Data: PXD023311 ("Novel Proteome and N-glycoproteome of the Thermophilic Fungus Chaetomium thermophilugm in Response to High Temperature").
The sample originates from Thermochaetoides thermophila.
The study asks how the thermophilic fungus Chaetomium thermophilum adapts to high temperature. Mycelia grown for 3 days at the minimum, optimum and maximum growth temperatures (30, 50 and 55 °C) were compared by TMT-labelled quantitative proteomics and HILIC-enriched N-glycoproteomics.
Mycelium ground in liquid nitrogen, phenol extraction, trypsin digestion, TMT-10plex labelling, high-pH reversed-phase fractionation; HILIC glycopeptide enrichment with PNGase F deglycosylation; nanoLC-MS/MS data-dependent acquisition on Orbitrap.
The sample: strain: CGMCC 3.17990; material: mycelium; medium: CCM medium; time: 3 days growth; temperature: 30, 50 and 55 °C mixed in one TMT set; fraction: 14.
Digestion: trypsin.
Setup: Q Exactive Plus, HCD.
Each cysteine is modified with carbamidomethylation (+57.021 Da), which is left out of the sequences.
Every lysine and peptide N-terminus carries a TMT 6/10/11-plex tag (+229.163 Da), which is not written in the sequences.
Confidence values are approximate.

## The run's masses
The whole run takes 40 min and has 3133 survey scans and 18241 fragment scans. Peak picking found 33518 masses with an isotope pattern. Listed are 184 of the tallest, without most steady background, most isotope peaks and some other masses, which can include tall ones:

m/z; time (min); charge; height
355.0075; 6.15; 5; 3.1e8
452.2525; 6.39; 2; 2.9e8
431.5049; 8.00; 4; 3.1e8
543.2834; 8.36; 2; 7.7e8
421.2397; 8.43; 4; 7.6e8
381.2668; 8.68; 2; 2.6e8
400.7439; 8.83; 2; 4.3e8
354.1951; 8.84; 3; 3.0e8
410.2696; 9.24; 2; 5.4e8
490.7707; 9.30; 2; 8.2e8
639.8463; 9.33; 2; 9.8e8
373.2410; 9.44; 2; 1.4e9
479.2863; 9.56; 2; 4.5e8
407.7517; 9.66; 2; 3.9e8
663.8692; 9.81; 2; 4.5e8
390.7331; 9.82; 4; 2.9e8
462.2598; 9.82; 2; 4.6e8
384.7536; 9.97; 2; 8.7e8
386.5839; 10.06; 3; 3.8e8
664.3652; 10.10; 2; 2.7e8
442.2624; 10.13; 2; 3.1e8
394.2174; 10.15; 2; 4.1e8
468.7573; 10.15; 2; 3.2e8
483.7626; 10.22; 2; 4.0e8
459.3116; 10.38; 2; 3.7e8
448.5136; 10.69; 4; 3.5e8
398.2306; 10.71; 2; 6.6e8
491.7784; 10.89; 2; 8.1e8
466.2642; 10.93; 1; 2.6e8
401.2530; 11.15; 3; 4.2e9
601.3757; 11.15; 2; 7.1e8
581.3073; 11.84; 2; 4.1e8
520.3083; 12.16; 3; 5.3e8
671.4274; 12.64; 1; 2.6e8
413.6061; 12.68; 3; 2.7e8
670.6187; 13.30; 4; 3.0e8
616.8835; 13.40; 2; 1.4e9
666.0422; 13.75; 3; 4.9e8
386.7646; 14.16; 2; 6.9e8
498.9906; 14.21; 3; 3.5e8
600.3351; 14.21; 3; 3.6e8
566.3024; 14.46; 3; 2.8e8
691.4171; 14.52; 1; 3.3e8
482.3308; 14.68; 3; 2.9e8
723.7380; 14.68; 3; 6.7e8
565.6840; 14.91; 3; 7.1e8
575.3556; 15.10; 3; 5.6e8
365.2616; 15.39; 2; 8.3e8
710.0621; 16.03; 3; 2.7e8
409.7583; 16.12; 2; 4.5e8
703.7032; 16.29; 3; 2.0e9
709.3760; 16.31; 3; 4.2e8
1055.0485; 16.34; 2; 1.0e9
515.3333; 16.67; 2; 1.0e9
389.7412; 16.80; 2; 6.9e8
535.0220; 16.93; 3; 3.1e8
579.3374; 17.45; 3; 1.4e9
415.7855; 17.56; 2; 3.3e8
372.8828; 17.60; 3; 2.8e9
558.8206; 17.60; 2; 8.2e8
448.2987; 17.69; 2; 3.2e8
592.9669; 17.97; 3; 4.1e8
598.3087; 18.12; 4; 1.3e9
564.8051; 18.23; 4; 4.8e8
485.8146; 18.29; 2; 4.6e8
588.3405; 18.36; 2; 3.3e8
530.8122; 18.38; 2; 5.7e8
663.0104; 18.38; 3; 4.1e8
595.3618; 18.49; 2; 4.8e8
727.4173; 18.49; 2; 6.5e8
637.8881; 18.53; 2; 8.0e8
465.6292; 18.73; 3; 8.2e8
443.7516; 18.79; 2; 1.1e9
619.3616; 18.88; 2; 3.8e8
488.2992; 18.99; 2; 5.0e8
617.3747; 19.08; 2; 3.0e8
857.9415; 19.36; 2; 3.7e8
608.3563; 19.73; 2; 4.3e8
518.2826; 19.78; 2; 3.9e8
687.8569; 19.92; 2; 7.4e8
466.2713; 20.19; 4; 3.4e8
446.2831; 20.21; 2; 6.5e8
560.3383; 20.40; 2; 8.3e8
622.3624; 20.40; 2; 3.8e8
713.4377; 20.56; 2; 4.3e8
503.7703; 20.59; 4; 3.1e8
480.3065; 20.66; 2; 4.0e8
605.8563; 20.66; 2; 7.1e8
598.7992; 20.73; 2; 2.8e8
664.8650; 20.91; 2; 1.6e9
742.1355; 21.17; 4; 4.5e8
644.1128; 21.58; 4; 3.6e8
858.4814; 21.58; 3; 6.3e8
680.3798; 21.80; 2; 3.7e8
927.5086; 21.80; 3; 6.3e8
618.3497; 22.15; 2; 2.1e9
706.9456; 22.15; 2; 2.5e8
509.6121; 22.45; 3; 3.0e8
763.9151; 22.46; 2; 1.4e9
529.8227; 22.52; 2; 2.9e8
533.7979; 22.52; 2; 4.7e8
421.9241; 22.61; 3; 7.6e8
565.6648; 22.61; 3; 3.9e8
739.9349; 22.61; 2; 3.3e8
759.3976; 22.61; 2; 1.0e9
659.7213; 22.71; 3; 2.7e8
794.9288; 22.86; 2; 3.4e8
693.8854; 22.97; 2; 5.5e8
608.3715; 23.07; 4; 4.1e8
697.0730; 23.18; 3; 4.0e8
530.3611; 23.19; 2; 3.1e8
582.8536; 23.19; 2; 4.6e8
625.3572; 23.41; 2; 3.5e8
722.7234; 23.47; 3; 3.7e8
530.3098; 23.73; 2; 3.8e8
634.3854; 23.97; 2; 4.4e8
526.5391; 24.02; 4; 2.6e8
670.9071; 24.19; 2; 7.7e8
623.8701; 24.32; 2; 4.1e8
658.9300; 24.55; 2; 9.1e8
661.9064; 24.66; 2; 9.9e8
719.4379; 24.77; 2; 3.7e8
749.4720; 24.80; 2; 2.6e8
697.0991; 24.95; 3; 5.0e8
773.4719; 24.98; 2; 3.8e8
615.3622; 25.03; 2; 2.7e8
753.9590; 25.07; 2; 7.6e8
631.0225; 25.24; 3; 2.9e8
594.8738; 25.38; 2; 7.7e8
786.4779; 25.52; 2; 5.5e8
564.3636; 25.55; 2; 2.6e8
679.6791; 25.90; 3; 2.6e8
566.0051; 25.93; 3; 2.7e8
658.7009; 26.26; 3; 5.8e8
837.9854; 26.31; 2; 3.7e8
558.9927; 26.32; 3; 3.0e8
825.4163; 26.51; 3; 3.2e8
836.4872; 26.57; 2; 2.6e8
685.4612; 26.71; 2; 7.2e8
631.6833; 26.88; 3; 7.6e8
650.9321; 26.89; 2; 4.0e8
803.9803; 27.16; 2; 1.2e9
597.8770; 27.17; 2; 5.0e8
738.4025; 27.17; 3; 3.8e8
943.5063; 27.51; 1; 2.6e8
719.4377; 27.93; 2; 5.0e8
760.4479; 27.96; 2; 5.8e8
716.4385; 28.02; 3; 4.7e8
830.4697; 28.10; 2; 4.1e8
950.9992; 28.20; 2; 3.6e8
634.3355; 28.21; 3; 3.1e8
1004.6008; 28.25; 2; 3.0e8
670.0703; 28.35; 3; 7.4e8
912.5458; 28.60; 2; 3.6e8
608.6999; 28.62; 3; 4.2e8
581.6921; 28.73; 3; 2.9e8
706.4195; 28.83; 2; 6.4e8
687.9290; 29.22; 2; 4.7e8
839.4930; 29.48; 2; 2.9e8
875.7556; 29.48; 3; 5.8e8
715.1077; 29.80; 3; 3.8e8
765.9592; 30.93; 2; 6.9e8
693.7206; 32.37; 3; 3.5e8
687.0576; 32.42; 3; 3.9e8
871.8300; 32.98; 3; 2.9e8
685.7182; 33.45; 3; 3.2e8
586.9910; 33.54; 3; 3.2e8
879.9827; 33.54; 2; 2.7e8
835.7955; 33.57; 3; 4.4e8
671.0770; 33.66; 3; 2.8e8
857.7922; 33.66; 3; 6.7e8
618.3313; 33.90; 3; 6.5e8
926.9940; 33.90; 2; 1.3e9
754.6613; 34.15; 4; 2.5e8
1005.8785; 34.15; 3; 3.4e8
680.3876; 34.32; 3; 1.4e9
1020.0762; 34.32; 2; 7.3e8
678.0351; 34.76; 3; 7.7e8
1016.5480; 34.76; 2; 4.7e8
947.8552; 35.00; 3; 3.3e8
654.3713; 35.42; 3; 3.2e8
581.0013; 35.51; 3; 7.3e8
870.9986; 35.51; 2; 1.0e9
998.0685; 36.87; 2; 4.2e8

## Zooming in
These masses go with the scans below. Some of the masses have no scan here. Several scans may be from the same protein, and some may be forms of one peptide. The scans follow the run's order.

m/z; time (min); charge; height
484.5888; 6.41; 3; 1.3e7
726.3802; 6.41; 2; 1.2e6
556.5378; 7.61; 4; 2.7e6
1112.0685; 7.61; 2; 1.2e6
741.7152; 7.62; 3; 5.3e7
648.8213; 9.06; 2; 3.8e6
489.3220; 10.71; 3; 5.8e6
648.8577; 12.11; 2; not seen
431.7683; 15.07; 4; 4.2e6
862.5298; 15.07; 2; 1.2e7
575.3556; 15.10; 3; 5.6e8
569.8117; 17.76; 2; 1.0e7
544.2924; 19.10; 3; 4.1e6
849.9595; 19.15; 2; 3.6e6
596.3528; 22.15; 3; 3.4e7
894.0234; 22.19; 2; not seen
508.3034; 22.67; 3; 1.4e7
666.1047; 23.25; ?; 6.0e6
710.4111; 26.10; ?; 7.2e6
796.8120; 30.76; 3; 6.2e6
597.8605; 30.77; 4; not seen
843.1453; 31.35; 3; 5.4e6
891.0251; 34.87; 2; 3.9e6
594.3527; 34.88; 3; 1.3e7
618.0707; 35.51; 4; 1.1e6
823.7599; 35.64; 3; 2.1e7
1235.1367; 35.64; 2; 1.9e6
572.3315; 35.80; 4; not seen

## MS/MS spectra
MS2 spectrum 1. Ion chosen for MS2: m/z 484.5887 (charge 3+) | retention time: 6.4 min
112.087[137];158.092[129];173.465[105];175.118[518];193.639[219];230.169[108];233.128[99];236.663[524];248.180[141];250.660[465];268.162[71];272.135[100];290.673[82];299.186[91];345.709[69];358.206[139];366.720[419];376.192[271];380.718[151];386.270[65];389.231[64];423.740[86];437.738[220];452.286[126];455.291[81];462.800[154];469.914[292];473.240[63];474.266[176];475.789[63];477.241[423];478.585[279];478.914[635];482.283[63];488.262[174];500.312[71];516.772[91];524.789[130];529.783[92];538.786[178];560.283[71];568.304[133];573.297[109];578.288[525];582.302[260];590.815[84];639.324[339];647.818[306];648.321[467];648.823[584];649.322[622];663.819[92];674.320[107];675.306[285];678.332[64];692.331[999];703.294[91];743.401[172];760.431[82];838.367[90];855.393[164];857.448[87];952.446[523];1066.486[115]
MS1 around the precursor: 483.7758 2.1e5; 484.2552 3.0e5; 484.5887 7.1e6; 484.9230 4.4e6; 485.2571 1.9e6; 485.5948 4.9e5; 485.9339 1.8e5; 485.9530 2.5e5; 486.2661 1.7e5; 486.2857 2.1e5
Candidate sequences:
* RNPYNTTSNR (prob. 99%)
From: Ribosomal protein l34-like protein (CTHT_0071430, G0SFN0, Chaetomium thermophilum)
Annotation: [(175.118, "y1 +R"), (376.192, "y3 +SN"), (477.241, "y4 +T"), (578.288, "y5 +T"), (692.331, "y6 +N"), (855.393, "y7 +Y"), (952.446, "y8 +P"), (1066.486, "y9 +N"), (386.270, "b1 +R"), (193.639, "b1^2+"), (500.312, "b2 +N"), (250.660, "b2^2+"), (299.186, "b3^2+ +P"), (760.431, "b4 +Y"), (380.718, "b4^2+"), (437.738, "b5^2+ +N"), (488.262, "b6^2+ +T"), (538.786, "b7^2+ +T"), (582.302, "b8^2+ +S"), (639.324, "b9^2+ +N"), (158.092, "y1-NH3"), (272.135, "y2-NH3"), (560.283, "y5-H2O"), (674.320, "y6-H2O"), (675.306, "y6-NH3"), (838.367, "y7-NH3"), (290.673, "b3-NH3^2+"), (743.401, "b4-NH3"), (857.448, "b5-NH3"), (529.783, "b7-H2O^2+"), (573.297, "b8-H2O^2+"), (478.585, "p-H2O^3+"), (478.914, "p-NH3^3+"), (112.087, "Imm-R-NH3"), (230.169, "cleaved tag")]

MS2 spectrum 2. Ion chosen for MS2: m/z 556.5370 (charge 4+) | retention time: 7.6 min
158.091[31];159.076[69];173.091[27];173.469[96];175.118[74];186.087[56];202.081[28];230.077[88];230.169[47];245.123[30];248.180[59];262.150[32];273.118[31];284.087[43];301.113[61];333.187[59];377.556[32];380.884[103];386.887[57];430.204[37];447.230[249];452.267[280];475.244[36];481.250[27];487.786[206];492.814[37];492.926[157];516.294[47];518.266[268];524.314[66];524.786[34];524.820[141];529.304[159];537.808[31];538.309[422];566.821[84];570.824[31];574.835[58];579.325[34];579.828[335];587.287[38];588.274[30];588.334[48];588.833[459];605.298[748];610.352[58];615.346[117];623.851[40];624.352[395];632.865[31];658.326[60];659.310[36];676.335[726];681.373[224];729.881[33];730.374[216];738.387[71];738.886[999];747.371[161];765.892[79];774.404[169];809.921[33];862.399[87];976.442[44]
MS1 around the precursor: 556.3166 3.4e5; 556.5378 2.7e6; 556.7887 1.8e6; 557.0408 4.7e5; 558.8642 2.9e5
Candidate sequences:
* NKSDATTANDAASANASR (prob. 99%)
From: RNA polymerase II degradation factor 1 (CTHT_0035110, G0S6P4, Chaetomium thermophilum)
Annotation: [(175.118, "y1 +R"), (262.150, "y2 +S"), (333.187, "y3 +A"), (447.230, "y4 +N"), (518.266, "y5 +A"), (605.298, "y6 +S"), (676.335, "y7 +A"), (747.371, "y8 +A"), (862.399, "y9 +D"), (976.442, "y10 +N"), (452.267, "b4^2+"), (487.786, "b5^2+ +A"), (538.309, "b6^2+ +T"), (588.833, "b7^2+ +T"), (624.352, "b8^2+ +A"), (681.373, "b9^2+ +N"), (738.886, "b10^2+ +D"), (774.404, "b11^2+ +A"), (809.921, "b12^2+ +A"), (158.091, "y1-NH3"), (245.123, "y2-NH3"), (430.204, "y4-NH3"), (587.287, "y6-H2O"), (588.274, "y6-NH3"), (658.326, "y7-H2O"), (659.310, "y7-NH3"), (529.304, "b6-H2O^2+"), (579.828, "b7-H2O^2+"), (615.346, "b8-H2O^2+"), (729.881, "b10-H2O^2+"), (730.374, "b10-NH3^2+"), (765.892, "b11-NH3^2+"), (159.076, "internal AS"), (173.091, "internal AT"), (186.087, "internal AN"), (202.081, "internal ND-CO"), (230.077, "internal ND"), (273.118, "internal SAN"), (301.113, "internal AND"), (230.169, "cleaved tag")]

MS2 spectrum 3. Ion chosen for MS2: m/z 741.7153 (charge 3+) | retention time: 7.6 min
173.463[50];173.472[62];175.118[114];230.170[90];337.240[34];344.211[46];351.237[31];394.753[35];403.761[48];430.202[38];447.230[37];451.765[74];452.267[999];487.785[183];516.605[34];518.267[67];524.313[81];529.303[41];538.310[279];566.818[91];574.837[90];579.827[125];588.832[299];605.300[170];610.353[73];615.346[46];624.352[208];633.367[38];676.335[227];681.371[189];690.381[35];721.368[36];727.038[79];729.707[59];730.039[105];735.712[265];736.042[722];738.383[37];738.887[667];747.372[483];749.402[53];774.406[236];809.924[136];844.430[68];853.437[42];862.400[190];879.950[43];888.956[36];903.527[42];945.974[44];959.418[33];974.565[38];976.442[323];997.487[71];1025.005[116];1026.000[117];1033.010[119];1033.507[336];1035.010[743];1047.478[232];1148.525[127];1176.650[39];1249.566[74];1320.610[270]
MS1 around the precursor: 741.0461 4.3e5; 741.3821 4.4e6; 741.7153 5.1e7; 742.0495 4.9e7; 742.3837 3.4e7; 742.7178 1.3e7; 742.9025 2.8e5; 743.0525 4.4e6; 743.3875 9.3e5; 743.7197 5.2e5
Same neutral mass as scan 2, at another charge and at about the same time. Recurring here: scan 2's y1, y4, y5, y6, y7, y8, y9 and y10.
Candidate sequences:
* NKSDATTANDAASANASR (prob. 99%)
From: RNA polymerase II degradation factor 1 (CTHT_0035110, G0S6P4, Chaetomium thermophilum)
Annotation: [(175.118, "y1 +R"), (447.230, "y4 +NAS"), (518.267, "y5 +A"), (605.300, "y6 +S"), (676.335, "y7 +A"), (747.372, "y8 +A"), (862.400, "y9 +D"), (976.442, "y10 +N"), (1047.478, "y11 +A"), (1148.525, "y12 +T"), (1249.566, "y13 +T"), (1320.610, "y14 +A"), (344.211, "b1 +N"), (351.237, "b2^2+ +K"), (394.753, "b3^2+ +S"), (903.527, "b4 +D"), (452.267, "b4^2+"), (974.565, "b5 +A"), (487.785, "b5^2+"), (538.310, "b6^2+ +T"), (1176.650, "b7 +T"), (588.832, "b7^2+"), (624.352, "b8^2+ +A"), (681.371, "b9^2+ +N"), (738.887, "b10^2+ +D"), (774.406, "b11^2+ +A"), (809.924, "b12^2+ +A"), (853.437, "b13^2+ +S"), (888.956, "b14^2+ +A"), (945.974, "b15^2+ +N"), (1025.005, "b17^2+ +AS"), (430.202, "y4-NH3"), (959.418, "y10-NH3"), (529.303, "b6-H2O^2+"), (579.827, "b7-H2O^2+"), (615.346, "b8-H2O^2+"), (844.430, "b13-H2O^2+"), (879.950, "b14-H2O^2+"), (735.712, "p-H2O^3+"), (736.042, "p-NH3^3+"), (230.170, "cleaved tag")]

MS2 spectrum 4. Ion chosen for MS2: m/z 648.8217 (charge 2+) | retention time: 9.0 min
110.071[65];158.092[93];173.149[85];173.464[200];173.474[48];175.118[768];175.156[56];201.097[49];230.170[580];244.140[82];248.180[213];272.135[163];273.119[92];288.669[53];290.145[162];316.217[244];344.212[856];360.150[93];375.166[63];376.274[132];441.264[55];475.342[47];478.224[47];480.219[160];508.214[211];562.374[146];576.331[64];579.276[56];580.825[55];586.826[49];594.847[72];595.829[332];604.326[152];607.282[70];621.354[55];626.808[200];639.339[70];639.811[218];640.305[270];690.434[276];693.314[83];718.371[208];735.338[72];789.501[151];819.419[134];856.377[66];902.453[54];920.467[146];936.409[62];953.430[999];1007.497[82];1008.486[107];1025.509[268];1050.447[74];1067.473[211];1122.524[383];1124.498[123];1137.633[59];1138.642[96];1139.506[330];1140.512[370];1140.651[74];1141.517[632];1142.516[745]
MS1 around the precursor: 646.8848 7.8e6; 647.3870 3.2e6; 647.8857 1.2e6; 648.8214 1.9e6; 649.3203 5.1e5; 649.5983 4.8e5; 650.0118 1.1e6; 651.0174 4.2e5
Candidate sequences:
* NPYNTTSN(deam)R (prob. 99%)
From: Ribosomal protein l34-like protein (CTHT_0071430, G0SFN0, Chaetomium thermophilum)
Annotation: [(175.118, "y1 +R"), (290.145, "y2 +N(deam)"), (478.224, "y4 +TS"), (579.276, "y5 +T"), (693.314, "y6 +N"), (856.377, "y7 +Y"), (953.430, "y8 +P"), (344.212, "b1 +N"), (441.264, "b2 +P"), (604.326, "b3 +Y"), (718.371, "b4 +N"), (819.419, "b5 +T"), (920.467, "b6 +T"), (1007.497, "b7 +S"), (1122.524, "b8 +N(deam)"), (158.092, "y1-NH3"), (272.135, "y2-H2O"), (273.119, "y2-NH3"), (360.150, "y3-NH3"), (936.409, "y8-NH3"), (902.453, "b6-H2O"), (316.217, "a1"), (576.331, "a3"), (639.811, "p-H2O^2+"), (640.305, "p-NH3^2+"), (375.166, "internal PYN"), (230.170, "cleaved tag")]

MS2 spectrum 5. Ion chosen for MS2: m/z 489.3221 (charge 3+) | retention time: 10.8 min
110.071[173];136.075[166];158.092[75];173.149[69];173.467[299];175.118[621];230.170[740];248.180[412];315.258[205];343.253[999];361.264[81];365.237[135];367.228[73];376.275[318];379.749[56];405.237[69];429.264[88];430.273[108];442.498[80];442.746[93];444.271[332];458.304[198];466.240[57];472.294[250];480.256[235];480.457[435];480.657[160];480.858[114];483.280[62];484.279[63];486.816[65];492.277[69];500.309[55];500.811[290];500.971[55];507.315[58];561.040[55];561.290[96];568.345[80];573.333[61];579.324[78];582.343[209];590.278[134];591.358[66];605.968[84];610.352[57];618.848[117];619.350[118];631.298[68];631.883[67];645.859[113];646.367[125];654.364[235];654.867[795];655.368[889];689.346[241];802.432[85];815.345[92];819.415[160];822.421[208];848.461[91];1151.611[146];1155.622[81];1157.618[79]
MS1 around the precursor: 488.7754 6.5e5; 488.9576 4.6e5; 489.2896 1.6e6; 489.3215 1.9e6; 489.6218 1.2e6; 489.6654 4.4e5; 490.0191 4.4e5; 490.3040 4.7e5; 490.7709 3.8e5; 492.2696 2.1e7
Candidate sequences: unknown

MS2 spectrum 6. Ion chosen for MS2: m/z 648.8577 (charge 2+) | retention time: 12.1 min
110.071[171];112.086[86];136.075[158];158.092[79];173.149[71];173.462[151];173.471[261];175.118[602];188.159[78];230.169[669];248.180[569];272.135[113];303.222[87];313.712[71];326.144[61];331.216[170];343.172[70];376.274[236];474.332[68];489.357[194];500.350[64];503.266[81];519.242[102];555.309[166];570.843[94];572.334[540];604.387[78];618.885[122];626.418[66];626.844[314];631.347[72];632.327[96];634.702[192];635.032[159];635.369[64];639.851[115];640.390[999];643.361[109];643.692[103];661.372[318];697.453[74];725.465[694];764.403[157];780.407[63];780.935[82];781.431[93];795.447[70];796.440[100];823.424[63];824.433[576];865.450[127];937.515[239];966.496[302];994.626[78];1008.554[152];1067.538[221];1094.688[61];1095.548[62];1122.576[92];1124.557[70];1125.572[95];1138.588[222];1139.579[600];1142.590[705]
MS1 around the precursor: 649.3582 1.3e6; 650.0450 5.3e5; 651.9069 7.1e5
Candidate sequences:
* TTTGAYIANR (prob. 99%)
From: Proteasome subunit beta (CTHT_0000100, G0RXR3, Chaetomium thermophilum)
Annotation: [(175.118, "y1 +R"), (764.403, "y7"), (865.450, "y8 +T"), (966.496, "y9 +T"), (331.216, "b1 +T"), (661.372, "b5"), (824.433, "b6 +Y"), (937.515, "b7 +I"), (1008.554, "b8 +A"), (158.092, "y1-NH3"), (272.135, "y2-NH3"), (343.172, "y3-NH3"), (643.361, "b5-H2O"), (303.222, "a1"), (796.440, "a6"), (639.851, "p-H2O^2+"), (112.086, "Imm-R-NH3"), (136.075, "Imm-Y"), (230.169, "cleaved tag")]

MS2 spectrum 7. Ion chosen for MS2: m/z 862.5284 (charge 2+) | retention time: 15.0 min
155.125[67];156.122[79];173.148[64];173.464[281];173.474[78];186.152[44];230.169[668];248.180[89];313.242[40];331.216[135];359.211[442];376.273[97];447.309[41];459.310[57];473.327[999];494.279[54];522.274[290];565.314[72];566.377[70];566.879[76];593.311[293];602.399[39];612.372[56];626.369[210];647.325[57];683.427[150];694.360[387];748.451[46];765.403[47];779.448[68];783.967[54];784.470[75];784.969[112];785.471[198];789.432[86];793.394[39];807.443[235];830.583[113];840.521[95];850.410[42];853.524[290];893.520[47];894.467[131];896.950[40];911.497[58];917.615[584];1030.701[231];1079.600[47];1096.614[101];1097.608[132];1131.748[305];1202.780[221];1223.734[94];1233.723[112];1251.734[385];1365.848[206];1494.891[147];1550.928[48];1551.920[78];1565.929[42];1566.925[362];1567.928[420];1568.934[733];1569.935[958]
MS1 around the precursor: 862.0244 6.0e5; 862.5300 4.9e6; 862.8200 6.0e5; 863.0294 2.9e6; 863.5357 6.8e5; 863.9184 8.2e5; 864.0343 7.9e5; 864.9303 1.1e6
Candidate sequences:
* EYATISKPK (prob. 99%)
From: Ribosomal protein l34-like protein (CTHT_0071430, G0SFN0, Chaetomium thermophilum)
Annotation: [(376.273, "y1 +K"), (473.327, "y2 +P"), (830.583, "y3 +K"), (917.615, "y4 +S"), (459.310, "y4^2+"), (1030.701, "y5 +I"), (1131.748, "y6 +T"), (566.377, "y6^2+"), (1202.780, "y7 +A"), (1365.848, "y8 +Y"), (683.427, "y8^2+"), (359.211, "b1 +E"), (522.274, "b2 +Y"), (593.311, "b3 +A"), (694.360, "b4 +T"), (807.443, "b5 +I"), (894.467, "b6 +S"), (1251.734, "b7 +K"), (626.369, "b7^2+"), (789.432, "b5-H2O"), (1233.723, "b7-H2O"), (331.216, "a1"), (494.279, "a2"), (565.314, "a3"), (779.448, "a5"), (1223.734, "a7"), (853.524, "p-H2O^2+"), (230.169, "cleaved tag"), (566.879, "y6^2+ iso1")]

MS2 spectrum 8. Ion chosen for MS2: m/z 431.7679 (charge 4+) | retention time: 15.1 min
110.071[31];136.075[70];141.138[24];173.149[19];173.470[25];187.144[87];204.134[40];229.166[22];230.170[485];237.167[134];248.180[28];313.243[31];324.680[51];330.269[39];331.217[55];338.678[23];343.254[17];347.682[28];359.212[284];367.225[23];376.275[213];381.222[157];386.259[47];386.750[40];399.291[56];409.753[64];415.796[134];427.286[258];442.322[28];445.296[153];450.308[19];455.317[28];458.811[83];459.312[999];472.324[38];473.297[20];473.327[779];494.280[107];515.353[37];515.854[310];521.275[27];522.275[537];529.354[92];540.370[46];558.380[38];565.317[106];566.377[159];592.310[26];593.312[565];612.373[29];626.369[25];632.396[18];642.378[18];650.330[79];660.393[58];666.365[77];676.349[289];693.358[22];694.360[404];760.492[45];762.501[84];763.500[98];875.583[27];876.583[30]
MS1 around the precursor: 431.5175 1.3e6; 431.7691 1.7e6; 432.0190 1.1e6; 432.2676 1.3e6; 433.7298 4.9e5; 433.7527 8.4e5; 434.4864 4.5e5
The same neutral mass as scan 7, in a different charge state and at about the same time. Recurring here: scan 7's b2, b3, b4, b7^2+, y1, y2, y4^2+ and y6^2+.
Candidate sequences:
* EYATISKPK (prob. 99%)
From: Ribosomal protein l34-like protein (CTHT_0071430, G0SFN0, Chaetomium thermophilum)
Annotation: [(376.275, "y1 +K"), (473.327, "y2 +P"), (237.167, "y2^2+"), (415.796, "y3^2+ +K"), (459.312, "y4^2+ +S"), (515.854, "y5^2+ +I"), (566.377, "y6^2+ +T"), (359.212, "b1 +E"), (522.275, "b2 +Y"), (593.312, "b3 +A"), (694.360, "b4 +T"), (626.369, "b7^2+ +ISK"), (455.317, "y2-H2O"), (450.308, "y4-H2O^2+"), (676.349, "b4-H2O"), (331.217, "a1"), (494.280, "a2"), (565.317, "a3"), (666.365, "a4"), (427.286, "internal SK-H2O"), (445.296, "internal SK"), (540.370, "internal ISK-H2O"), (558.380, "internal ISK"), (136.075, "Imm-Y"), (230.170, "cleaved tag")]

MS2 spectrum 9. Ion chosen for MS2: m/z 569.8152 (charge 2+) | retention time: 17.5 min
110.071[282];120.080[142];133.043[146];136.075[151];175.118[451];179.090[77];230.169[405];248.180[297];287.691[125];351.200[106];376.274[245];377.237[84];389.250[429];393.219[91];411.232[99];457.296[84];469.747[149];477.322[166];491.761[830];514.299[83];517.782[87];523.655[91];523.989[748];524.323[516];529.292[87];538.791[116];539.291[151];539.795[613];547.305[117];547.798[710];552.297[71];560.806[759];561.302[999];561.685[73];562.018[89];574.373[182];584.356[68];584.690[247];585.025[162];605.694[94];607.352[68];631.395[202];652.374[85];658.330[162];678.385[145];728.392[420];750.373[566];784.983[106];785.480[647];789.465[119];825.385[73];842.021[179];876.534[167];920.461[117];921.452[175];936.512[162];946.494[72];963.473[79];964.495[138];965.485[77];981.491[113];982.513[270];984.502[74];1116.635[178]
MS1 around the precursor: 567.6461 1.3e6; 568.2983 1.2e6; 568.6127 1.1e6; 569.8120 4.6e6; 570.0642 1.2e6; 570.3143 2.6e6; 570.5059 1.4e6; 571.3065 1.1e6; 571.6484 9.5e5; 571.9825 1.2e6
Candidate sequences: unknown

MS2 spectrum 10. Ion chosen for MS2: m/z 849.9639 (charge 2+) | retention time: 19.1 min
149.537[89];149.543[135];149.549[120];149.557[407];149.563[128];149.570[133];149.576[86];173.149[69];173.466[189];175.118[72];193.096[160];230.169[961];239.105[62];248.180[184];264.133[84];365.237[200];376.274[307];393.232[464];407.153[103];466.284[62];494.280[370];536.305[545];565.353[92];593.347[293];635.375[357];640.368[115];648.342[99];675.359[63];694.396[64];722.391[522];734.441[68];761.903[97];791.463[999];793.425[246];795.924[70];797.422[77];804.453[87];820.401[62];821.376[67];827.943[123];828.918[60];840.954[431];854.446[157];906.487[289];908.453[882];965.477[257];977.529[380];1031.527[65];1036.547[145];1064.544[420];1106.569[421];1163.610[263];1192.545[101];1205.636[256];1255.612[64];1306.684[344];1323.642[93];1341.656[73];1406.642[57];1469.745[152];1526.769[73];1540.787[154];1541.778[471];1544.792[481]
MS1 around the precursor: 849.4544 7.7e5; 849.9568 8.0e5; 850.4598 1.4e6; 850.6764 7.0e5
Candidate sequences:
* YTVEADGVVCK (prob. 90%)
From: Urease (CTHT_0060560, G0SF25, Chaetomium thermophilum)
Annotation: [(376.274, "y1 +K"), (536.305, "y2 +C"), (635.375, "y3 +V"), (734.441, "y4 +V"), (791.463, "y5 +G"), (906.487, "y6 +D"), (977.529, "y7 +A"), (1106.569, "y8 +E"), (1205.636, "y9 +V"), (1306.684, "y10 +T"), (393.232, "b1 +Y"), (494.280, "b2 +T"), (593.347, "b3 +V"), (722.391, "b4 +E"), (793.425, "b5 +A"), (908.453, "b6 +D"), (965.477, "b7 +G"), (1064.544, "b8 +V"), (1163.610, "b9 +V"), (1323.642, "b10 +C"), (365.237, "a1"), (466.284, "a2"), (565.353, "a3"), (694.396, "a4"), (1036.547, "a8"), (840.954, "p-H2O^2+"), (230.169, "cleaved tag")]

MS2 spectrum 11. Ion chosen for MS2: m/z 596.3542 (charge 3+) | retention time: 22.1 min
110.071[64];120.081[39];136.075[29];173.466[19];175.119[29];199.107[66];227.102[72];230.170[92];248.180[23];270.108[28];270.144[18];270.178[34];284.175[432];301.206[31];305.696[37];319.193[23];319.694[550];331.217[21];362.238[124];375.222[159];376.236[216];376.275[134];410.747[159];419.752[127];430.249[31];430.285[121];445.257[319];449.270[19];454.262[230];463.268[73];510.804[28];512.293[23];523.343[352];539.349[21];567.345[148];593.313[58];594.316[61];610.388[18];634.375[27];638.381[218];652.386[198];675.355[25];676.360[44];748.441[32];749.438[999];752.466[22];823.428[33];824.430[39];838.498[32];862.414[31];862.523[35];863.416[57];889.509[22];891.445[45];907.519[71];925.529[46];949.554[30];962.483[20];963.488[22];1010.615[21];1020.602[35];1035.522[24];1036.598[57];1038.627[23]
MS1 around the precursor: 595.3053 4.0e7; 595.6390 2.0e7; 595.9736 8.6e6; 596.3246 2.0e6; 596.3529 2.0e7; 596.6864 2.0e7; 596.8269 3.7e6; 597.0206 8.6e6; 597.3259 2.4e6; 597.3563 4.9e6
Candidate sequences:
* TVHAISSLPEFK (prob. 99%)
From: Thioredoxin (CTHT_0037020, G0S7P1, Chaetomium thermophilum)
Annotation: [(376.275, "y1 +K"), (523.343, "y2 +F"), (652.386, "y3 +E"), (749.438, "y4 +P"), (375.222, "y4^2+"), (862.523, "y5 +L"), (949.554, "y6 +S"), (331.217, "b1 +T"), (430.285, "b2 +V"), (567.345, "b3 +H"), (284.175, "b3^2+"), (638.381, "b4 +A"), (319.694, "b4^2+"), (376.236, "b5^2+ +I"), (838.498, "b6 +S"), (419.752, "b6^2+"), (925.529, "b7 +S"), (463.268, "b7^2+"), (634.375, "y3-H2O"), (410.747, "b6-H2O^2+"), (907.519, "b7-H2O"), (454.262, "b7-H2O^2+"), (1020.602, "b8-H2O"), (510.804, "b8-H2O^2+"), (539.349, "a3"), (610.388, "a4"), (199.107, "internal PE-CO"), (227.102, "internal PE"), (110.071, "Imm-H"), (120.081, "Imm-F"), (230.170, "cleaved tag")]

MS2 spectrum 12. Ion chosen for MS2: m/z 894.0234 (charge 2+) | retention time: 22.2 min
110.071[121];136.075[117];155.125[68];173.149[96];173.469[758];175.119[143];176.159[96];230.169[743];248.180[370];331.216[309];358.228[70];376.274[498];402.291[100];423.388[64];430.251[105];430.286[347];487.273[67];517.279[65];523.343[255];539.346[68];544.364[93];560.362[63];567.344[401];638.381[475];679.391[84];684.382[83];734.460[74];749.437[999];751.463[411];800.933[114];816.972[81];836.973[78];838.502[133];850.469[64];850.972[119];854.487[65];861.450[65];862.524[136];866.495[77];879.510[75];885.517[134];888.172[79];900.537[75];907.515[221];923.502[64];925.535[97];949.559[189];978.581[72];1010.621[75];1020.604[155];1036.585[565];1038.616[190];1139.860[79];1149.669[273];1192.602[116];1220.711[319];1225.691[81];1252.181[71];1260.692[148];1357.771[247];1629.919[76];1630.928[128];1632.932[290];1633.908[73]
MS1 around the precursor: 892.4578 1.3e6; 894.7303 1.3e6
The same neutral mass as scan 11, at another charge and at about the same time. The peaks in common include that scan's b4, b6, b7, y1, y2, y4, y5 and y6.
Candidate sequences:
* TVHAISSLPEFK (prob. 99%)
From: Thioredoxin (CTHT_0037020, G0S7P1, Chaetomium thermophilum)
Annotation: [(376.274, "y1 +K"), (523.343, "y2 +F"), (749.437, "y4 +PE"), (862.524, "y5 +L"), (949.559, "y6 +S"), (1036.585, "y7 +S"), (1149.669, "y8 +I"), (1220.711, "y9 +A"), (1357.771, "y10 +H"), (679.391, "y10^2+"), (331.216, "b1 +T"), (430.286, "b2 +V"), (567.344, "b3 +H"), (638.381, "b4 +A"), (751.463, "b5 +I"), (838.502, "b6 +S"), (925.535, "b7 +S"), (1038.616, "b8 +L"), (907.515, "b7-H2O"), (1020.604, "b8-H2O"), (402.291, "a2"), (539.346, "a3"), (1010.621, "a8"), (885.517, "p-NH3^2+"), (110.071, "Imm-H"), (230.169, "cleaved tag")]

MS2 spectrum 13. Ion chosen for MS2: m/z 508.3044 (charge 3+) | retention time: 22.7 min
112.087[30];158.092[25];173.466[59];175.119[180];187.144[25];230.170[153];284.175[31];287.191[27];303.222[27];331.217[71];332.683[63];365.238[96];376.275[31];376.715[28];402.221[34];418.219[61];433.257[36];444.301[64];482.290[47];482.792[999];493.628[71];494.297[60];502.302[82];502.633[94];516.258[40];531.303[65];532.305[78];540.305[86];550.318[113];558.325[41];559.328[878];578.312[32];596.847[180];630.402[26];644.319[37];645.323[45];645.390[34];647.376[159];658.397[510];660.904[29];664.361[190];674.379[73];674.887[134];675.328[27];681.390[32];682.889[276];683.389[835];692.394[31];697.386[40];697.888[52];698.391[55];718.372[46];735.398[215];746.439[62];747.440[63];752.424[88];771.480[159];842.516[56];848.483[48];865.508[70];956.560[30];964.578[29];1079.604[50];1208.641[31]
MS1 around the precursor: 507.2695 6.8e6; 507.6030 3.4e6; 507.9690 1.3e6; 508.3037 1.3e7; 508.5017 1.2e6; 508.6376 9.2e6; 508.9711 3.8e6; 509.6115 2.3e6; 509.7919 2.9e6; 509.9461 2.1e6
Candidate sequences:
* DLTVLGHLNRR (prob. 95%)
From: Swiss Army Knife RNA repair protein HAD domain-containing protein (CTHT_0048850, G0SB46, Chaetomium thermophilum)
Annotation: [(175.119, "y1 +R"), (331.217, "y2 +R"), (752.424, "y6"), (376.715, "y6^2+"), (865.508, "y7 +L"), (433.257, "y7^2+"), (964.578, "y8 +V"), (482.792, "y8^2+"), (559.328, "b3 +DLT"), (658.397, "b4 +V"), (771.480, "b5 +L"), (596.847, "b9^2+"), (674.887, "b10^2+ +R"), (158.092, "y1-NH3"), (735.398, "y6-NH3"), (848.483, "y7-NH3"), (630.402, "a4"), (502.302, "p-H2O^3+"), (502.633, "p-NH3^3+"), (112.087, "Imm-R-NH3"), (230.170, "cleaved tag")]

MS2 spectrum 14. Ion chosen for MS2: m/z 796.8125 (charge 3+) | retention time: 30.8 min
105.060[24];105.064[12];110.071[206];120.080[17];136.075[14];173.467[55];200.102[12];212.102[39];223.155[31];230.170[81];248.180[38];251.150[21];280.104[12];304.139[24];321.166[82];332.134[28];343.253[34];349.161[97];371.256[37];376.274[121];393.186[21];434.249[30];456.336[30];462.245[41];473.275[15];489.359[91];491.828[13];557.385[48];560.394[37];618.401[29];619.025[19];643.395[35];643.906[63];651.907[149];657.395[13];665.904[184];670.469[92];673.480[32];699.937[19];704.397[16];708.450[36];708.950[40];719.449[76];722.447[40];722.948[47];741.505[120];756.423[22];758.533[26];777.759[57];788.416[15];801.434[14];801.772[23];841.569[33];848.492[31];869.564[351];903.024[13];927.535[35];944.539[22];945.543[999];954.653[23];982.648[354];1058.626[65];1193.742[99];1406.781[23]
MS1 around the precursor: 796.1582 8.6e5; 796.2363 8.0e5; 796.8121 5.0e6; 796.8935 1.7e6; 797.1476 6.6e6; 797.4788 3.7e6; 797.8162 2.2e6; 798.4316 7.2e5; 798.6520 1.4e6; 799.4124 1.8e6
Candidate sequences:
* LLTLAQIPNHIPETELK (prob. 99%)
From: Swiss Army Knife RNA repair protein HAD domain-containing protein (CTHT_0048850, G0SB46, Chaetomium thermophilum)
Annotation: [(376.274, "y1 +K"), (489.359, "y2 +L"), (618.401, "y3 +E"), (719.449, "y4 +T"), (848.492, "y5 +E"), (945.543, "y6 +P"), (473.275, "y6^2+"), (1058.626, "y7 +I"), (1406.781, "y10 +PNH"), (343.253, "b1 +L"), (456.336, "b2 +L"), (557.385, "b3 +T"), (670.469, "b4 +L"), (741.505, "b5 +A"), (869.564, "b6 +Q"), (982.648, "b7 +I"), (1193.742, "b9 +PN"), (665.904, "b10^2+ +H"), (722.447, "b11^2+ +I"), (927.535, "y6-H2O"), (657.395, "b10-NH3^2+"), (841.569, "a6"), (954.653, "a7"), (200.102, "internal AQ"), (212.102, "internal PN"), (223.155, "internal HI-CO"), (251.150, "internal HI"), (349.161, "internal PNH"), (462.245, "internal IPNH"), (110.071, "Imm-H"), (230.170, "cleaved tag"), (722.948, "b11^2+ iso1")]

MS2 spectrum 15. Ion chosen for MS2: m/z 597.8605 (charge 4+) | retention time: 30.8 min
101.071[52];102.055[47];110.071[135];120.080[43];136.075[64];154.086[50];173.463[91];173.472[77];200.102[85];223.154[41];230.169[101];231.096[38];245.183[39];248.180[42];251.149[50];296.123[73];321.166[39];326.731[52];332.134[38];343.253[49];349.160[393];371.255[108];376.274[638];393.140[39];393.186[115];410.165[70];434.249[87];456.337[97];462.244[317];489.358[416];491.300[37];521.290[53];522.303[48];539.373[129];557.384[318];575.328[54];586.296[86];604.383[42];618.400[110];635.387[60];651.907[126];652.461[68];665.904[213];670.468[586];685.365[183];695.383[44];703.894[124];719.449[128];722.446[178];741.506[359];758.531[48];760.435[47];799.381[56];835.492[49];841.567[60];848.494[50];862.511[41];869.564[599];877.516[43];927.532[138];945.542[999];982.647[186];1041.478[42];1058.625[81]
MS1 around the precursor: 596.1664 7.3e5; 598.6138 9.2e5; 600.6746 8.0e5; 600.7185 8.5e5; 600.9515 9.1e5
The same neutral mass as scan 14, in a different charge state and at about the same time. The peaks in common include scan 14's b11^2+, y1, y2, y3, y4, y5, y6 and y7.
Candidate sequences:
* LLTLAQIPNHIPETELK (prob. 99%)
From: Swiss Army Knife RNA repair protein HAD domain-containing protein (CTHT_0048850, G0SB46, Chaetomium thermophilum)
Annotation: [(376.274, "y1 +K"), (489.358, "y2 +L"), (245.183, "y2^2+"), (618.400, "y3 +E"), (719.449, "y4 +T"), (848.494, "y5 +E"), (945.542, "y6 +P"), (1058.625, "y7 +I"), (703.894, "y10^2+ +PNH"), (760.435, "y11^2+ +I"), (343.253, "b1 +L"), (456.337, "b2 +L"), (557.384, "b3 +T"), (670.468, "b4 +L"), (741.506, "b5 +A"), (869.564, "b6 +Q"), (982.647, "b7 +I"), (665.904, "b10^2+ +PNH"), (722.446, "b11^2+ +I"), (835.492, "b13^2+ +PE"), (927.532, "y6-H2O"), (695.383, "y10-NH3^2+"), (539.373, "b3-H2O"), (652.461, "b4-H2O"), (841.567, "a6"), (200.102, "internal AQ"), (223.154, "internal HI-CO"), (231.096, "internal ET"), (251.149, "internal HI"), (349.160, "internal PNH"), (462.244, "internal IPNH"), (101.071, "Imm-Q"), (102.055, "Imm-E"), (110.071, "Imm-H"), (230.169, "cleaved tag")]

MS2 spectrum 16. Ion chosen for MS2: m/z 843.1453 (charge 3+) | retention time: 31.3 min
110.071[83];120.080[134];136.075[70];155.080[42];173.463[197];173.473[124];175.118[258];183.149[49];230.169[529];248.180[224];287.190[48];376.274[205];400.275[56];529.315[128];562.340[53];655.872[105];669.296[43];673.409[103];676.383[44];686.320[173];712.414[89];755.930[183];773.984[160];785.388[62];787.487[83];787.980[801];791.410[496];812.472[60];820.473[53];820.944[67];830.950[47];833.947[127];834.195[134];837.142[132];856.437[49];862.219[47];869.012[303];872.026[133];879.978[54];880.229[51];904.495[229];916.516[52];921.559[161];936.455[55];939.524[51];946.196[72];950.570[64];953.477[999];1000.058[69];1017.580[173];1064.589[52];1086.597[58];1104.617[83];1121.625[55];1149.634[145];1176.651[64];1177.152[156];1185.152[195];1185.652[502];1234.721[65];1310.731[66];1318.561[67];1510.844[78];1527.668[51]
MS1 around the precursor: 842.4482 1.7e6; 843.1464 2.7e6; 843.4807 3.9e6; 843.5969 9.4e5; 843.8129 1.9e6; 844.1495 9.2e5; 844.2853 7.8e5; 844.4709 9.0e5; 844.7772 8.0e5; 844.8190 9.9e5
Candidate sequences:
* GLEFDLISLKPAVGPNNER (prob. 99%)
From: Swiss Army Knife RNA repair protein HAD domain-containing protein (CTHT_0048850, G0SB46, Chaetomium thermophilum)
Annotation: [(175.118, "y1 +R"), (686.320, "y6"), (785.388, "y7 +V"), (953.477, "y9 +PA"), (1310.731, "y10 +K"), (655.872, "y10^2+"), (712.414, "y11^2+ +L"), (1510.844, "y12 +S"), (755.930, "y12^2+"), (812.472, "y13^2+ +I"), (869.012, "y14^2+ +L"), (1000.058, "y16^2+ +FD"), (1064.589, "y17^2+ +E"), (287.190, "b1 +G"), (400.275, "b2 +L"), (529.315, "b3 +E"), (676.383, "b4 +F"), (791.410, "b5 +D"), (904.495, "b6 +L"), (1017.580, "b7 +I"), (1104.617, "b8 +S"), (787.980, "b10^2+ +LK"), (872.026, "b12^2+ +PA"), (921.559, "b13^2+ +V"), (1177.152, "b18^2+"), (669.296, "y6-NH3"), (936.455, "y9-NH3"), (1086.597, "b8-H2O"), (837.142, "p-H2O^3+"), (155.080, "internal GP"), (120.080, "Imm-F"), (230.169, "cleaved tag")]

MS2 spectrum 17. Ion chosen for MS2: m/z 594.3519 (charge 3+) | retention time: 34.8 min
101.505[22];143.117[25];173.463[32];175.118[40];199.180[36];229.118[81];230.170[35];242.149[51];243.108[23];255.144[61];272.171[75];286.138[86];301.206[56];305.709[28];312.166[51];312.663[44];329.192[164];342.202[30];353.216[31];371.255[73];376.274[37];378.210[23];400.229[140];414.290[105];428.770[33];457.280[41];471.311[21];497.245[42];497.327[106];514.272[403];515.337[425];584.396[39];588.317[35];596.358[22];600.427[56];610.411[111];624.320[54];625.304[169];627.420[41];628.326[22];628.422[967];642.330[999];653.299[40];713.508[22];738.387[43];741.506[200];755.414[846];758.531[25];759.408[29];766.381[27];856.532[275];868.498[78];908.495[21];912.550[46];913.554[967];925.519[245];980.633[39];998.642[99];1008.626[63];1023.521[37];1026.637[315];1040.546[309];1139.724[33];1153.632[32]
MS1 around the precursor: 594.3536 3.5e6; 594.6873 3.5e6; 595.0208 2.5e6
Candidate sequences:
* ALTLLDGLIQNAGPR (prob. 99%)
From: VHS domain-containing protein (CTHT_0044250, G0S921, Chaetomium thermophilum)
Annotation: [(175.118, "y1 +R"), (272.171, "y2 +P"), (329.192, "y3 +G"), (400.229, "y4 +A"), (514.272, "y5 +N"), (642.330, "y6 +Q"), (755.414, "y7 +I"), (378.210, "y7^2+"), (868.498, "y8 +L"), (925.519, "y9 +G"), (1040.546, "y10 +D"), (1153.632, "y11 +L"), (301.206, "b1 +A"), (414.290, "b2 +L"), (515.337, "b3 +T"), (628.422, "b4 +L"), (741.506, "b5 +L"), (856.532, "b6 +D"), (913.554, "b7 +G"), (1026.637, "b8 +L"), (1139.724, "b9 +I"), (255.144, "y2-NH3"), (312.166, "y3-NH3"), (497.245, "y5-NH3"), (625.304, "y6-NH3"), (738.387, "y7-NH3"), (908.495, "y9-NH3"), (1023.521, "y10-NH3"), (497.327, "b3-H2O"), (610.411, "b4-H2O"), (1008.626, "b8-H2O"), (600.427, "a4"), (713.508, "a5"), (998.642, "a8"), (229.118, "internal LD"), (242.149, "internal IQ"), (243.108, "internal QN"), (286.138, "internal LDG"), (342.202, "internal LLD"), (230.170, "cleaved tag")]

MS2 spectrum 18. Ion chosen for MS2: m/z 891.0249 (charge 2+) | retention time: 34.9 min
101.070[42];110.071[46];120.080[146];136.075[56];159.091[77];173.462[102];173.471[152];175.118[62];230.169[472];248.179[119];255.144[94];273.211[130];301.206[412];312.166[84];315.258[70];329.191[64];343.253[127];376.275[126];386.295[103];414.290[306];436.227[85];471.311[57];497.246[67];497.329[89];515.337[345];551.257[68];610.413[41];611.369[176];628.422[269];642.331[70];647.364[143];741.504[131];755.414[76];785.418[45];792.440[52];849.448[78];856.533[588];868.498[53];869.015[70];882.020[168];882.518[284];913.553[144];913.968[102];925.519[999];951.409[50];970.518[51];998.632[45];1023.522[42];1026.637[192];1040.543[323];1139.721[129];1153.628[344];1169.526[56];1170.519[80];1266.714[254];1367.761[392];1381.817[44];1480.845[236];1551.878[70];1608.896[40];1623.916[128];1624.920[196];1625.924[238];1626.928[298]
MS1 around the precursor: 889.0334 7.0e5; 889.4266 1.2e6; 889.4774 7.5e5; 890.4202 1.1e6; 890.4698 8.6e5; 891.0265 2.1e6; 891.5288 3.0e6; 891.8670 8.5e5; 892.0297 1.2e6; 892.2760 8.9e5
The same neutral mass as scan 17, at another charge and at about the same time. Shared peaks include that scan's y1, y3, y6, y7, y8, y9, y10 and y11.
Candidate sequences:
* ALTLLDGLIQNAGPR (prob. 99%)
From: VHS domain-containing protein (CTHT_0044250, G0S921, Chaetomium thermophilum)
Annotation: [(175.118, "y1 +R"), (329.191, "y3 +GP"), (642.331, "y6 +QNA"), (755.414, "y7 +I"), (868.498, "y8 +L"), (925.519, "y9 +G"), (1040.543, "y10 +D"), (1153.628, "y11 +L"), (1266.714, "y12 +L"), (1367.761, "y13 +T"), (1480.845, "y14 +L"), (301.206, "b1 +A"), (414.290, "b2 +L"), (515.337, "b3 +T"), (628.422, "b4 +L"), (741.504, "b5 +L"), (856.533, "b6 +D"), (913.553, "b7 +G"), (1026.637, "b8 +L"), (1139.721, "b9 +I"), (1381.817, "b11 +QN"), (255.144, "y2-NH3"), (312.166, "y3-NH3"), (497.246, "y5-NH3"), (1023.522, "y10-NH3"), (497.329, "b3-H2O"), (610.413, "b4-H2O"), (273.211, "a1"), (386.295, "a2"), (882.020, "p-H2O^2+"), (882.518, "p-NH3^2+"), (101.070, "Imm-Q"), (230.169, "cleaved tag")]

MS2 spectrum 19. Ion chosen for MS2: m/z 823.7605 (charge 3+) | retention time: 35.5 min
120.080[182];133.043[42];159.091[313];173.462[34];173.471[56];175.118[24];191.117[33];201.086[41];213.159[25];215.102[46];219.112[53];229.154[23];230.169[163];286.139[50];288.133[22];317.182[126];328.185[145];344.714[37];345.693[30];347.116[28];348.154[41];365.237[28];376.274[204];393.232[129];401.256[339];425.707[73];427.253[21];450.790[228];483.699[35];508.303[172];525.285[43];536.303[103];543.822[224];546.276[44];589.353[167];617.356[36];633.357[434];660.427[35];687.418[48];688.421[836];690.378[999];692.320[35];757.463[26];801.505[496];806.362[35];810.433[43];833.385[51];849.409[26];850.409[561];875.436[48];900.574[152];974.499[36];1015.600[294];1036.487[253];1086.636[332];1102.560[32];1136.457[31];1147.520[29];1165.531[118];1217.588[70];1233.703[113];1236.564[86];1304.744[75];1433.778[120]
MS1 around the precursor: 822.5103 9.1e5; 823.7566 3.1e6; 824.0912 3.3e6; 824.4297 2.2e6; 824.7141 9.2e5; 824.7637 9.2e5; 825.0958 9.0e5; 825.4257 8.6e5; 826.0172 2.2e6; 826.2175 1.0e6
Candidate sequences:
* YPVVIVDAFAEWCGPCK (prob. 99%)
From: Thioredoxin (CTHT_0037020, G0S7P1, Chaetomium thermophilum)
Annotation: [(376.274, "y1 +K"), (536.303, "y2 +C"), (633.357, "y3 +P"), (317.182, "y3^2+"), (690.378, "y4 +G"), (345.693, "y4^2+"), (850.409, "y5 +C"), (425.707, "y5^2+"), (1036.487, "y6 +W"), (1165.531, "y7 +E"), (1236.564, "y8 +A"), (692.320, "y9^2+ +F"), (393.232, "b1 +Y"), (589.353, "b3 +PV"), (688.421, "b4 +V"), (801.505, "b5 +I"), (900.574, "b6 +V"), (1015.600, "b7 +D"), (1086.636, "b8 +A"), (1233.703, "b9 +F"), (1304.744, "b10 +A"), (1433.778, "b11 +E"), (833.385, "y5-NH3"), (1147.520, "y7-H2O"), (365.237, "a1"), (660.427, "a4"), (191.117, "internal AF-CO"), (201.086, "internal AE"), (213.159, "internal VI"), (215.102, "internal VD"), (219.112, "internal AF"), (286.139, "internal VDA"), (328.185, "internal IVD"), (347.116, "internal WC"), (348.154, "internal FAE"), (427.253, "internal VIVD"), (120.080, "Imm-F"), (133.043, "Imm-C(cam)"), (159.091, "Imm-W"), (230.169, "cleaved tag")]

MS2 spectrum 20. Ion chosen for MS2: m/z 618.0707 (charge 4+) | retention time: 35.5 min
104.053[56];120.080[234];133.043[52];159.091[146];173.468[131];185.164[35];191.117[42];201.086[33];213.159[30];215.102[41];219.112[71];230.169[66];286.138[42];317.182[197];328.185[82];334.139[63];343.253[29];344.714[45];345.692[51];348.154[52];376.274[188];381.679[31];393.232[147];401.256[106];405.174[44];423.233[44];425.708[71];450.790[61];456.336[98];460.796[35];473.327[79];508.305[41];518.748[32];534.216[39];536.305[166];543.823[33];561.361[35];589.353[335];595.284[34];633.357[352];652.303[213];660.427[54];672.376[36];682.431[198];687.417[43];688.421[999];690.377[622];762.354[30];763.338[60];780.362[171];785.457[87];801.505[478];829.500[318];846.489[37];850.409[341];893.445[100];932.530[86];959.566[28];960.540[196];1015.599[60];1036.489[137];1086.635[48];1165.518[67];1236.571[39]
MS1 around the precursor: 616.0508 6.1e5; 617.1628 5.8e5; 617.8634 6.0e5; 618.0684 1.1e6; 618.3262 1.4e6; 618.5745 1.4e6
The same neutral mass as scan 19, in a different charge state and at about the same time. The peaks in common include that scan's y3, y3^2+, y4, y4^2+, y5, y5^2+, y6 and y8.
Candidate sequences:
* YPVVIVDAFAEWCGPCK (prob. 99%)
From: Thioredoxin (CTHT_0037020, G0S7P1, Chaetomium thermophilum)
Annotation: [(376.274, "y1 +K"), (536.305, "y2 +C"), (633.357, "y3 +P"), (317.182, "y3^2+"), (690.377, "y4 +G"), (345.692, "y4^2+"), (850.409, "y5 +C"), (425.708, "y5^2+"), (1036.489, "y6 +W"), (518.748, "y6^2+"), (1236.571, "y8 +AE"), (393.232, "b1 +Y"), (589.353, "b3 +PV"), (688.421, "b4 +V"), (801.505, "b5 +I"), (1015.599, "b7 +VD"), (1086.635, "b8 +A"), (561.361, "a3"), (660.427, "a4"), (185.164, "internal VI-CO"), (191.117, "internal AF-CO"), (201.086, "internal AE"), (213.159, "internal VI"), (215.102, "internal VD"), (219.112, "internal AF"), (286.138, "internal VDA"), (328.185, "internal IVD"), (334.139, "internal DAF"), (348.154, "internal FAE"), (405.174, "internal DAFA"), (120.080, "Imm-F"), (133.043, "Imm-C(cam)"), (159.091, "Imm-W"), (230.169, "cleaved tag")]

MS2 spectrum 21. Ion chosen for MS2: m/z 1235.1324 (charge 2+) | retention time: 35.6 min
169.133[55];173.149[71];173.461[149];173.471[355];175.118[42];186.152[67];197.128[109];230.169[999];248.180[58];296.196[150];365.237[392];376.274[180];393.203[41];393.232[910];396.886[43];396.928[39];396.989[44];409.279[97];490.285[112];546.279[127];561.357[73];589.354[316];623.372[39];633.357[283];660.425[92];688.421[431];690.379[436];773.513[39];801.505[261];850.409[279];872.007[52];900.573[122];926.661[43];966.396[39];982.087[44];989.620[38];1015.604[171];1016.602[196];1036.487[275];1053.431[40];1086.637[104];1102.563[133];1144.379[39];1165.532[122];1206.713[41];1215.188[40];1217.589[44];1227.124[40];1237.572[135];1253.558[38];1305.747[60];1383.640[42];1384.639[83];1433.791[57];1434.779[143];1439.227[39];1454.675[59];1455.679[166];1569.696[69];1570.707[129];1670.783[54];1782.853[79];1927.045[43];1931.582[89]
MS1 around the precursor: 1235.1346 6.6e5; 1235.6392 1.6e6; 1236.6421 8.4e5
Same neutral mass as scan 20, in a different charge state and at about the same time. Recurring here: that scan's b5, b7, b8, y1, y3, y4, y5 and y6.
Candidate sequences:
* YPVVIVDAFAEWCGPCK (prob. 99%)
From: Thioredoxin (CTHT_0037020, G0S7P1, Chaetomium thermophilum)
Annotation: [(376.274, "y1 +K"), (633.357, "y3 +PC"), (690.379, "y4 +G"), (850.409, "y5 +C"), (1036.487, "y6 +W"), (1165.532, "y7 +E"), (1383.640, "y9 +FA"), (1454.675, "y10 +A"), (1569.696, "y11 +D"), (393.232, "b1 +Y"), (490.285, "b2 +P"), (589.354, "b3 +V"), (688.421, "b4 +V"), (801.505, "b5 +I"), (900.573, "b6 +V"), (1015.604, "b7 +D"), (1086.637, "b8 +A"), (1433.791, "b11 +FAE"), (365.237, "a1"), (561.357, "a3"), (660.425, "a4"), (773.513, "a5"), (169.133, "internal PV-CO"), (197.128, "internal PV"), (296.196, "internal PVV"), (409.279, "internal PVVI"), (623.372, "internal PVVIVD"), (230.169, "cleaved tag"), (1016.602, "b7 iso1"), (1570.707, "y11 iso1")]

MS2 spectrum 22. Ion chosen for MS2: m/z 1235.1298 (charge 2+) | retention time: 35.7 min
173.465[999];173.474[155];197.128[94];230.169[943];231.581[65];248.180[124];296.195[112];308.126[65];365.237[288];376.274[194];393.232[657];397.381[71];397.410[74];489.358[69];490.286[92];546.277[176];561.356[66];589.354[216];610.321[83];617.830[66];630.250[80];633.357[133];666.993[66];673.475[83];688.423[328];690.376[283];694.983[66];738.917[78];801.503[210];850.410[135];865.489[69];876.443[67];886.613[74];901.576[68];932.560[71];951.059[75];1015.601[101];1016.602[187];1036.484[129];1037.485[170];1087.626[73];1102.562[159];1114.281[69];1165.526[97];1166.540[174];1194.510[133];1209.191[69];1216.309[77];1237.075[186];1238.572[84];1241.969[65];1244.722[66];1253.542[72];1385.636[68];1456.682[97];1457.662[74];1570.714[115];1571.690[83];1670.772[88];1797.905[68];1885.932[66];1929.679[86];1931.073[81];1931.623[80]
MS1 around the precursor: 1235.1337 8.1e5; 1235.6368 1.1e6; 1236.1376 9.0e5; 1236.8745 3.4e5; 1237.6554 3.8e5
Same precursor as scan 21 and at about the same time. Shared peaks include scan 21's b5, b7, y1, y3, y4, y5, y6 and y7.
Candidate sequences:
* YPVVIVDAFAEWCGPCK (prob. 90%)
From: Thioredoxin (CTHT_0037020, G0S7P1, Chaetomium thermophilum)
Annotation: [(376.274, "y1 +K"), (633.357, "y3 +PC"), (690.376, "y4 +G"), (850.410, "y5 +C"), (1036.484, "y6 +W"), (1165.526, "y7 +E"), (393.232, "b1 +Y"), (490.286, "b2 +P"), (589.354, "b3 +V"), (688.423, "b4 +V"), (801.503, "b5 +I"), (1015.601, "b7 +VD"), (365.237, "a1"), (561.356, "a3"), (296.195, "internal PVV"), (230.169, "cleaved tag")]

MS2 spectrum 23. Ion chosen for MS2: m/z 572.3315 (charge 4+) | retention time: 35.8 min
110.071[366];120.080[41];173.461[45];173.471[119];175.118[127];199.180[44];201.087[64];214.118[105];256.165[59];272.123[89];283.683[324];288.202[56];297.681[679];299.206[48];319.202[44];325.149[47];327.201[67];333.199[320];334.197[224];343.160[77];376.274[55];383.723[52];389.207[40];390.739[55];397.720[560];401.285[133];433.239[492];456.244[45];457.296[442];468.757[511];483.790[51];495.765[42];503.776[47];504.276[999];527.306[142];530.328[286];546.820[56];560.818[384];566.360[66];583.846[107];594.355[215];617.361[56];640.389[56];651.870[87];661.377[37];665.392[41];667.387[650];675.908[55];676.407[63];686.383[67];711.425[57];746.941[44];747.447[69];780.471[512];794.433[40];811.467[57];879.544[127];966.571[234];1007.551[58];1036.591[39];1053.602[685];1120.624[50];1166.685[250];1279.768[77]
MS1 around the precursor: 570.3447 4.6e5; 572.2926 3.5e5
Candidate sequences:
* LNHAEAAALISSVLHELIR (prob. 99%)
From: Urease (CTHT_0060560, G0SF25, Chaetomium thermophilum)
Annotation: [(175.118, "y1 +R"), (288.202, "y2 +I"), (401.285, "y3 +L"), (530.328, "y4 +E"), (667.387, "y5 +H"), (334.197, "y5^2+"), (780.471, "y6 +L"), (390.739, "y6^2+"), (879.544, "y7 +V"), (966.571, "y8 +S"), (483.790, "y8^2+"), (1053.602, "y9 +S"), (527.306, "y9^2+"), (1166.685, "y10 +I"), (583.846, "y10^2+"), (1279.768, "y11 +L"), (640.389, "y11^2+"), (675.908, "y12^2+ +A"), (711.425, "y13^2+ +A"), (746.941, "y14^2+ +A"), (811.467, "y15^2+ +E"), (457.296, "b2 +LN"), (594.355, "b3 +H"), (297.681, "b3^2+"), (665.392, "b4 +A"), (333.199, "b4^2+"), (794.433, "b5 +E"), (397.720, "b5^2+"), (433.239, "b6^2+ +A"), (468.757, "b7^2+ +A"), (1007.551, "b8 +A"), (504.276, "b8^2+"), (1120.624, "b9 +L"), (560.818, "b9^2+"), (617.361, "b10^2+ +I"), (389.207, "b5-NH3^2+"), (495.765, "b8-NH3^2+"), (651.870, "b11-H2O^2+"), (566.360, "a3"), (201.087, "internal AE"), (214.118, "internal AAA"), (256.165, "internal AAL"), (272.123, "internal AEA"), (327.201, "internal AAAL"), (343.160, "internal AEAA"), (110.071, "Imm-H"), (676.407, "y12^2+ iso1"), (747.447, "y14^2+ iso1")]

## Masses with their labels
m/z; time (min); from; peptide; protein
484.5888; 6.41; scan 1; RNPYNTTSNR; Ribosomal protein l34-like protein (G0SFN0)
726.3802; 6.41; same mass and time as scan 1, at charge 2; RNPYNTTSNR; Ribosomal protein l34-like protein (G0SFN0)
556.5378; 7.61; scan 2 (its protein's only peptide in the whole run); NKSDATTANDAASANASR; RNA polymerase II degradation factor 1 (G0S6P4) (rests on one peptide)
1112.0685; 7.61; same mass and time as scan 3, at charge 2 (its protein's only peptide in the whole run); NKSDATTANDAASANASR; RNA polymerase II degradation factor 1 (G0S6P4) (rests on one peptide)
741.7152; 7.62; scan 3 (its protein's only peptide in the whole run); NKSDATTANDAASANASR; RNA polymerase II degradation factor 1 (G0S6P4) (rests on one peptide)
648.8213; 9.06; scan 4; NPYNTTSN(deam)R; Ribosomal protein l34-like protein (G0SFN0)
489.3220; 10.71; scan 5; unlabelled; -
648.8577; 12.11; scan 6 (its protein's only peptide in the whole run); TTTGAYIANR; Proteasome subunit beta (G0RXR3) (rests on one peptide)
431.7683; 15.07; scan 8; EYATISKPK; Ribosomal protein l34-like protein (G0SFN0)
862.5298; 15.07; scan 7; EYATISKPK; Ribosomal protein l34-like protein (G0SFN0)
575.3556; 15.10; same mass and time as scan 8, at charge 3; EYATISKPK; Ribosomal protein l34-like protein (G0SFN0)
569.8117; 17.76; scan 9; unlabelled; -
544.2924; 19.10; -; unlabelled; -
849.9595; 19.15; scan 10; YTVEADGVVCK; Urease (G0SF25)
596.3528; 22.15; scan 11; TVHAISSLPEFK; Thioredoxin (G0S7P1)
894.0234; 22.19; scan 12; TVHAISSLPEFK; Thioredoxin (G0S7P1)
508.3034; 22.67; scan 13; DLTVLGHLNRR; Swiss Army Knife RNA repair protein HAD domain-containing protein (G0SB46)
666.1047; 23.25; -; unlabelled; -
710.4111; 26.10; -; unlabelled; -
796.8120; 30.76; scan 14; LLTLAQIPNHIPETELK; Swiss Army Knife RNA repair protein HAD domain-containing protein (G0SB46)
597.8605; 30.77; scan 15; LLTLAQIPNHIPETELK; Swiss Army Knife RNA repair protein HAD domain-containing protein (G0SB46)
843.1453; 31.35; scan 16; GLEFDLISLKPAVGPNNER; Swiss Army Knife RNA repair protein HAD domain-containing protein (G0SB46)
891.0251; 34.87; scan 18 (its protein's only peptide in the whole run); ALTLLDGLIQNAGPR; VHS domain-containing protein (G0S921) (rests on one peptide)
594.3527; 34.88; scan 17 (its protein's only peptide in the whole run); ALTLLDGLIQNAGPR; VHS domain-containing protein (G0S921) (rests on one peptide)
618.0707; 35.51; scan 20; YPVVIVDAFAEWCGPCK; Thioredoxin (G0S7P1)
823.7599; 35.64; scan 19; YPVVIVDAFAEWCGPCK; Thioredoxin (G0S7P1)
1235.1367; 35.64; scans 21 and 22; YPVVIVDAFAEWCGPCK; Thioredoxin (G0S7P1)
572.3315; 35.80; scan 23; LNHAEAAALISSVLHELIR; Urease (G0SF25)

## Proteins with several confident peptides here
- Scans 1, 4, 7 and 8: 3 peptides of Ribosomal protein l34-like protein (CTHT_0071430, G0SFN0, Chaetomium thermophilum). These scans cover residues 11-20 and 62-70 of its 119 residues.
- Scans 10 and 23: 2 peptides of Urease (CTHT_0060560, G0SF25, Chaetomium thermophilum). These scans cover residues 29-47 and 814-824 of its 840 residues.
- Scans 11, 12, 19, 20, 21 and 22: 2 peptides of Thioredoxin (CTHT_0037020, G0S7P1, Chaetomium thermophilum). These scans cover residues 2-13 and 19-35 of its 109 residues.
- Scans 13, 14, 15 and 16: 3 peptides of Swiss Army Knife RNA repair protein HAD domain-containing protein (CTHT_0048850, G0SB46, Chaetomium thermophilum). These scans cover residues 6-16, 198-216 and 345-361 of its 676 residues.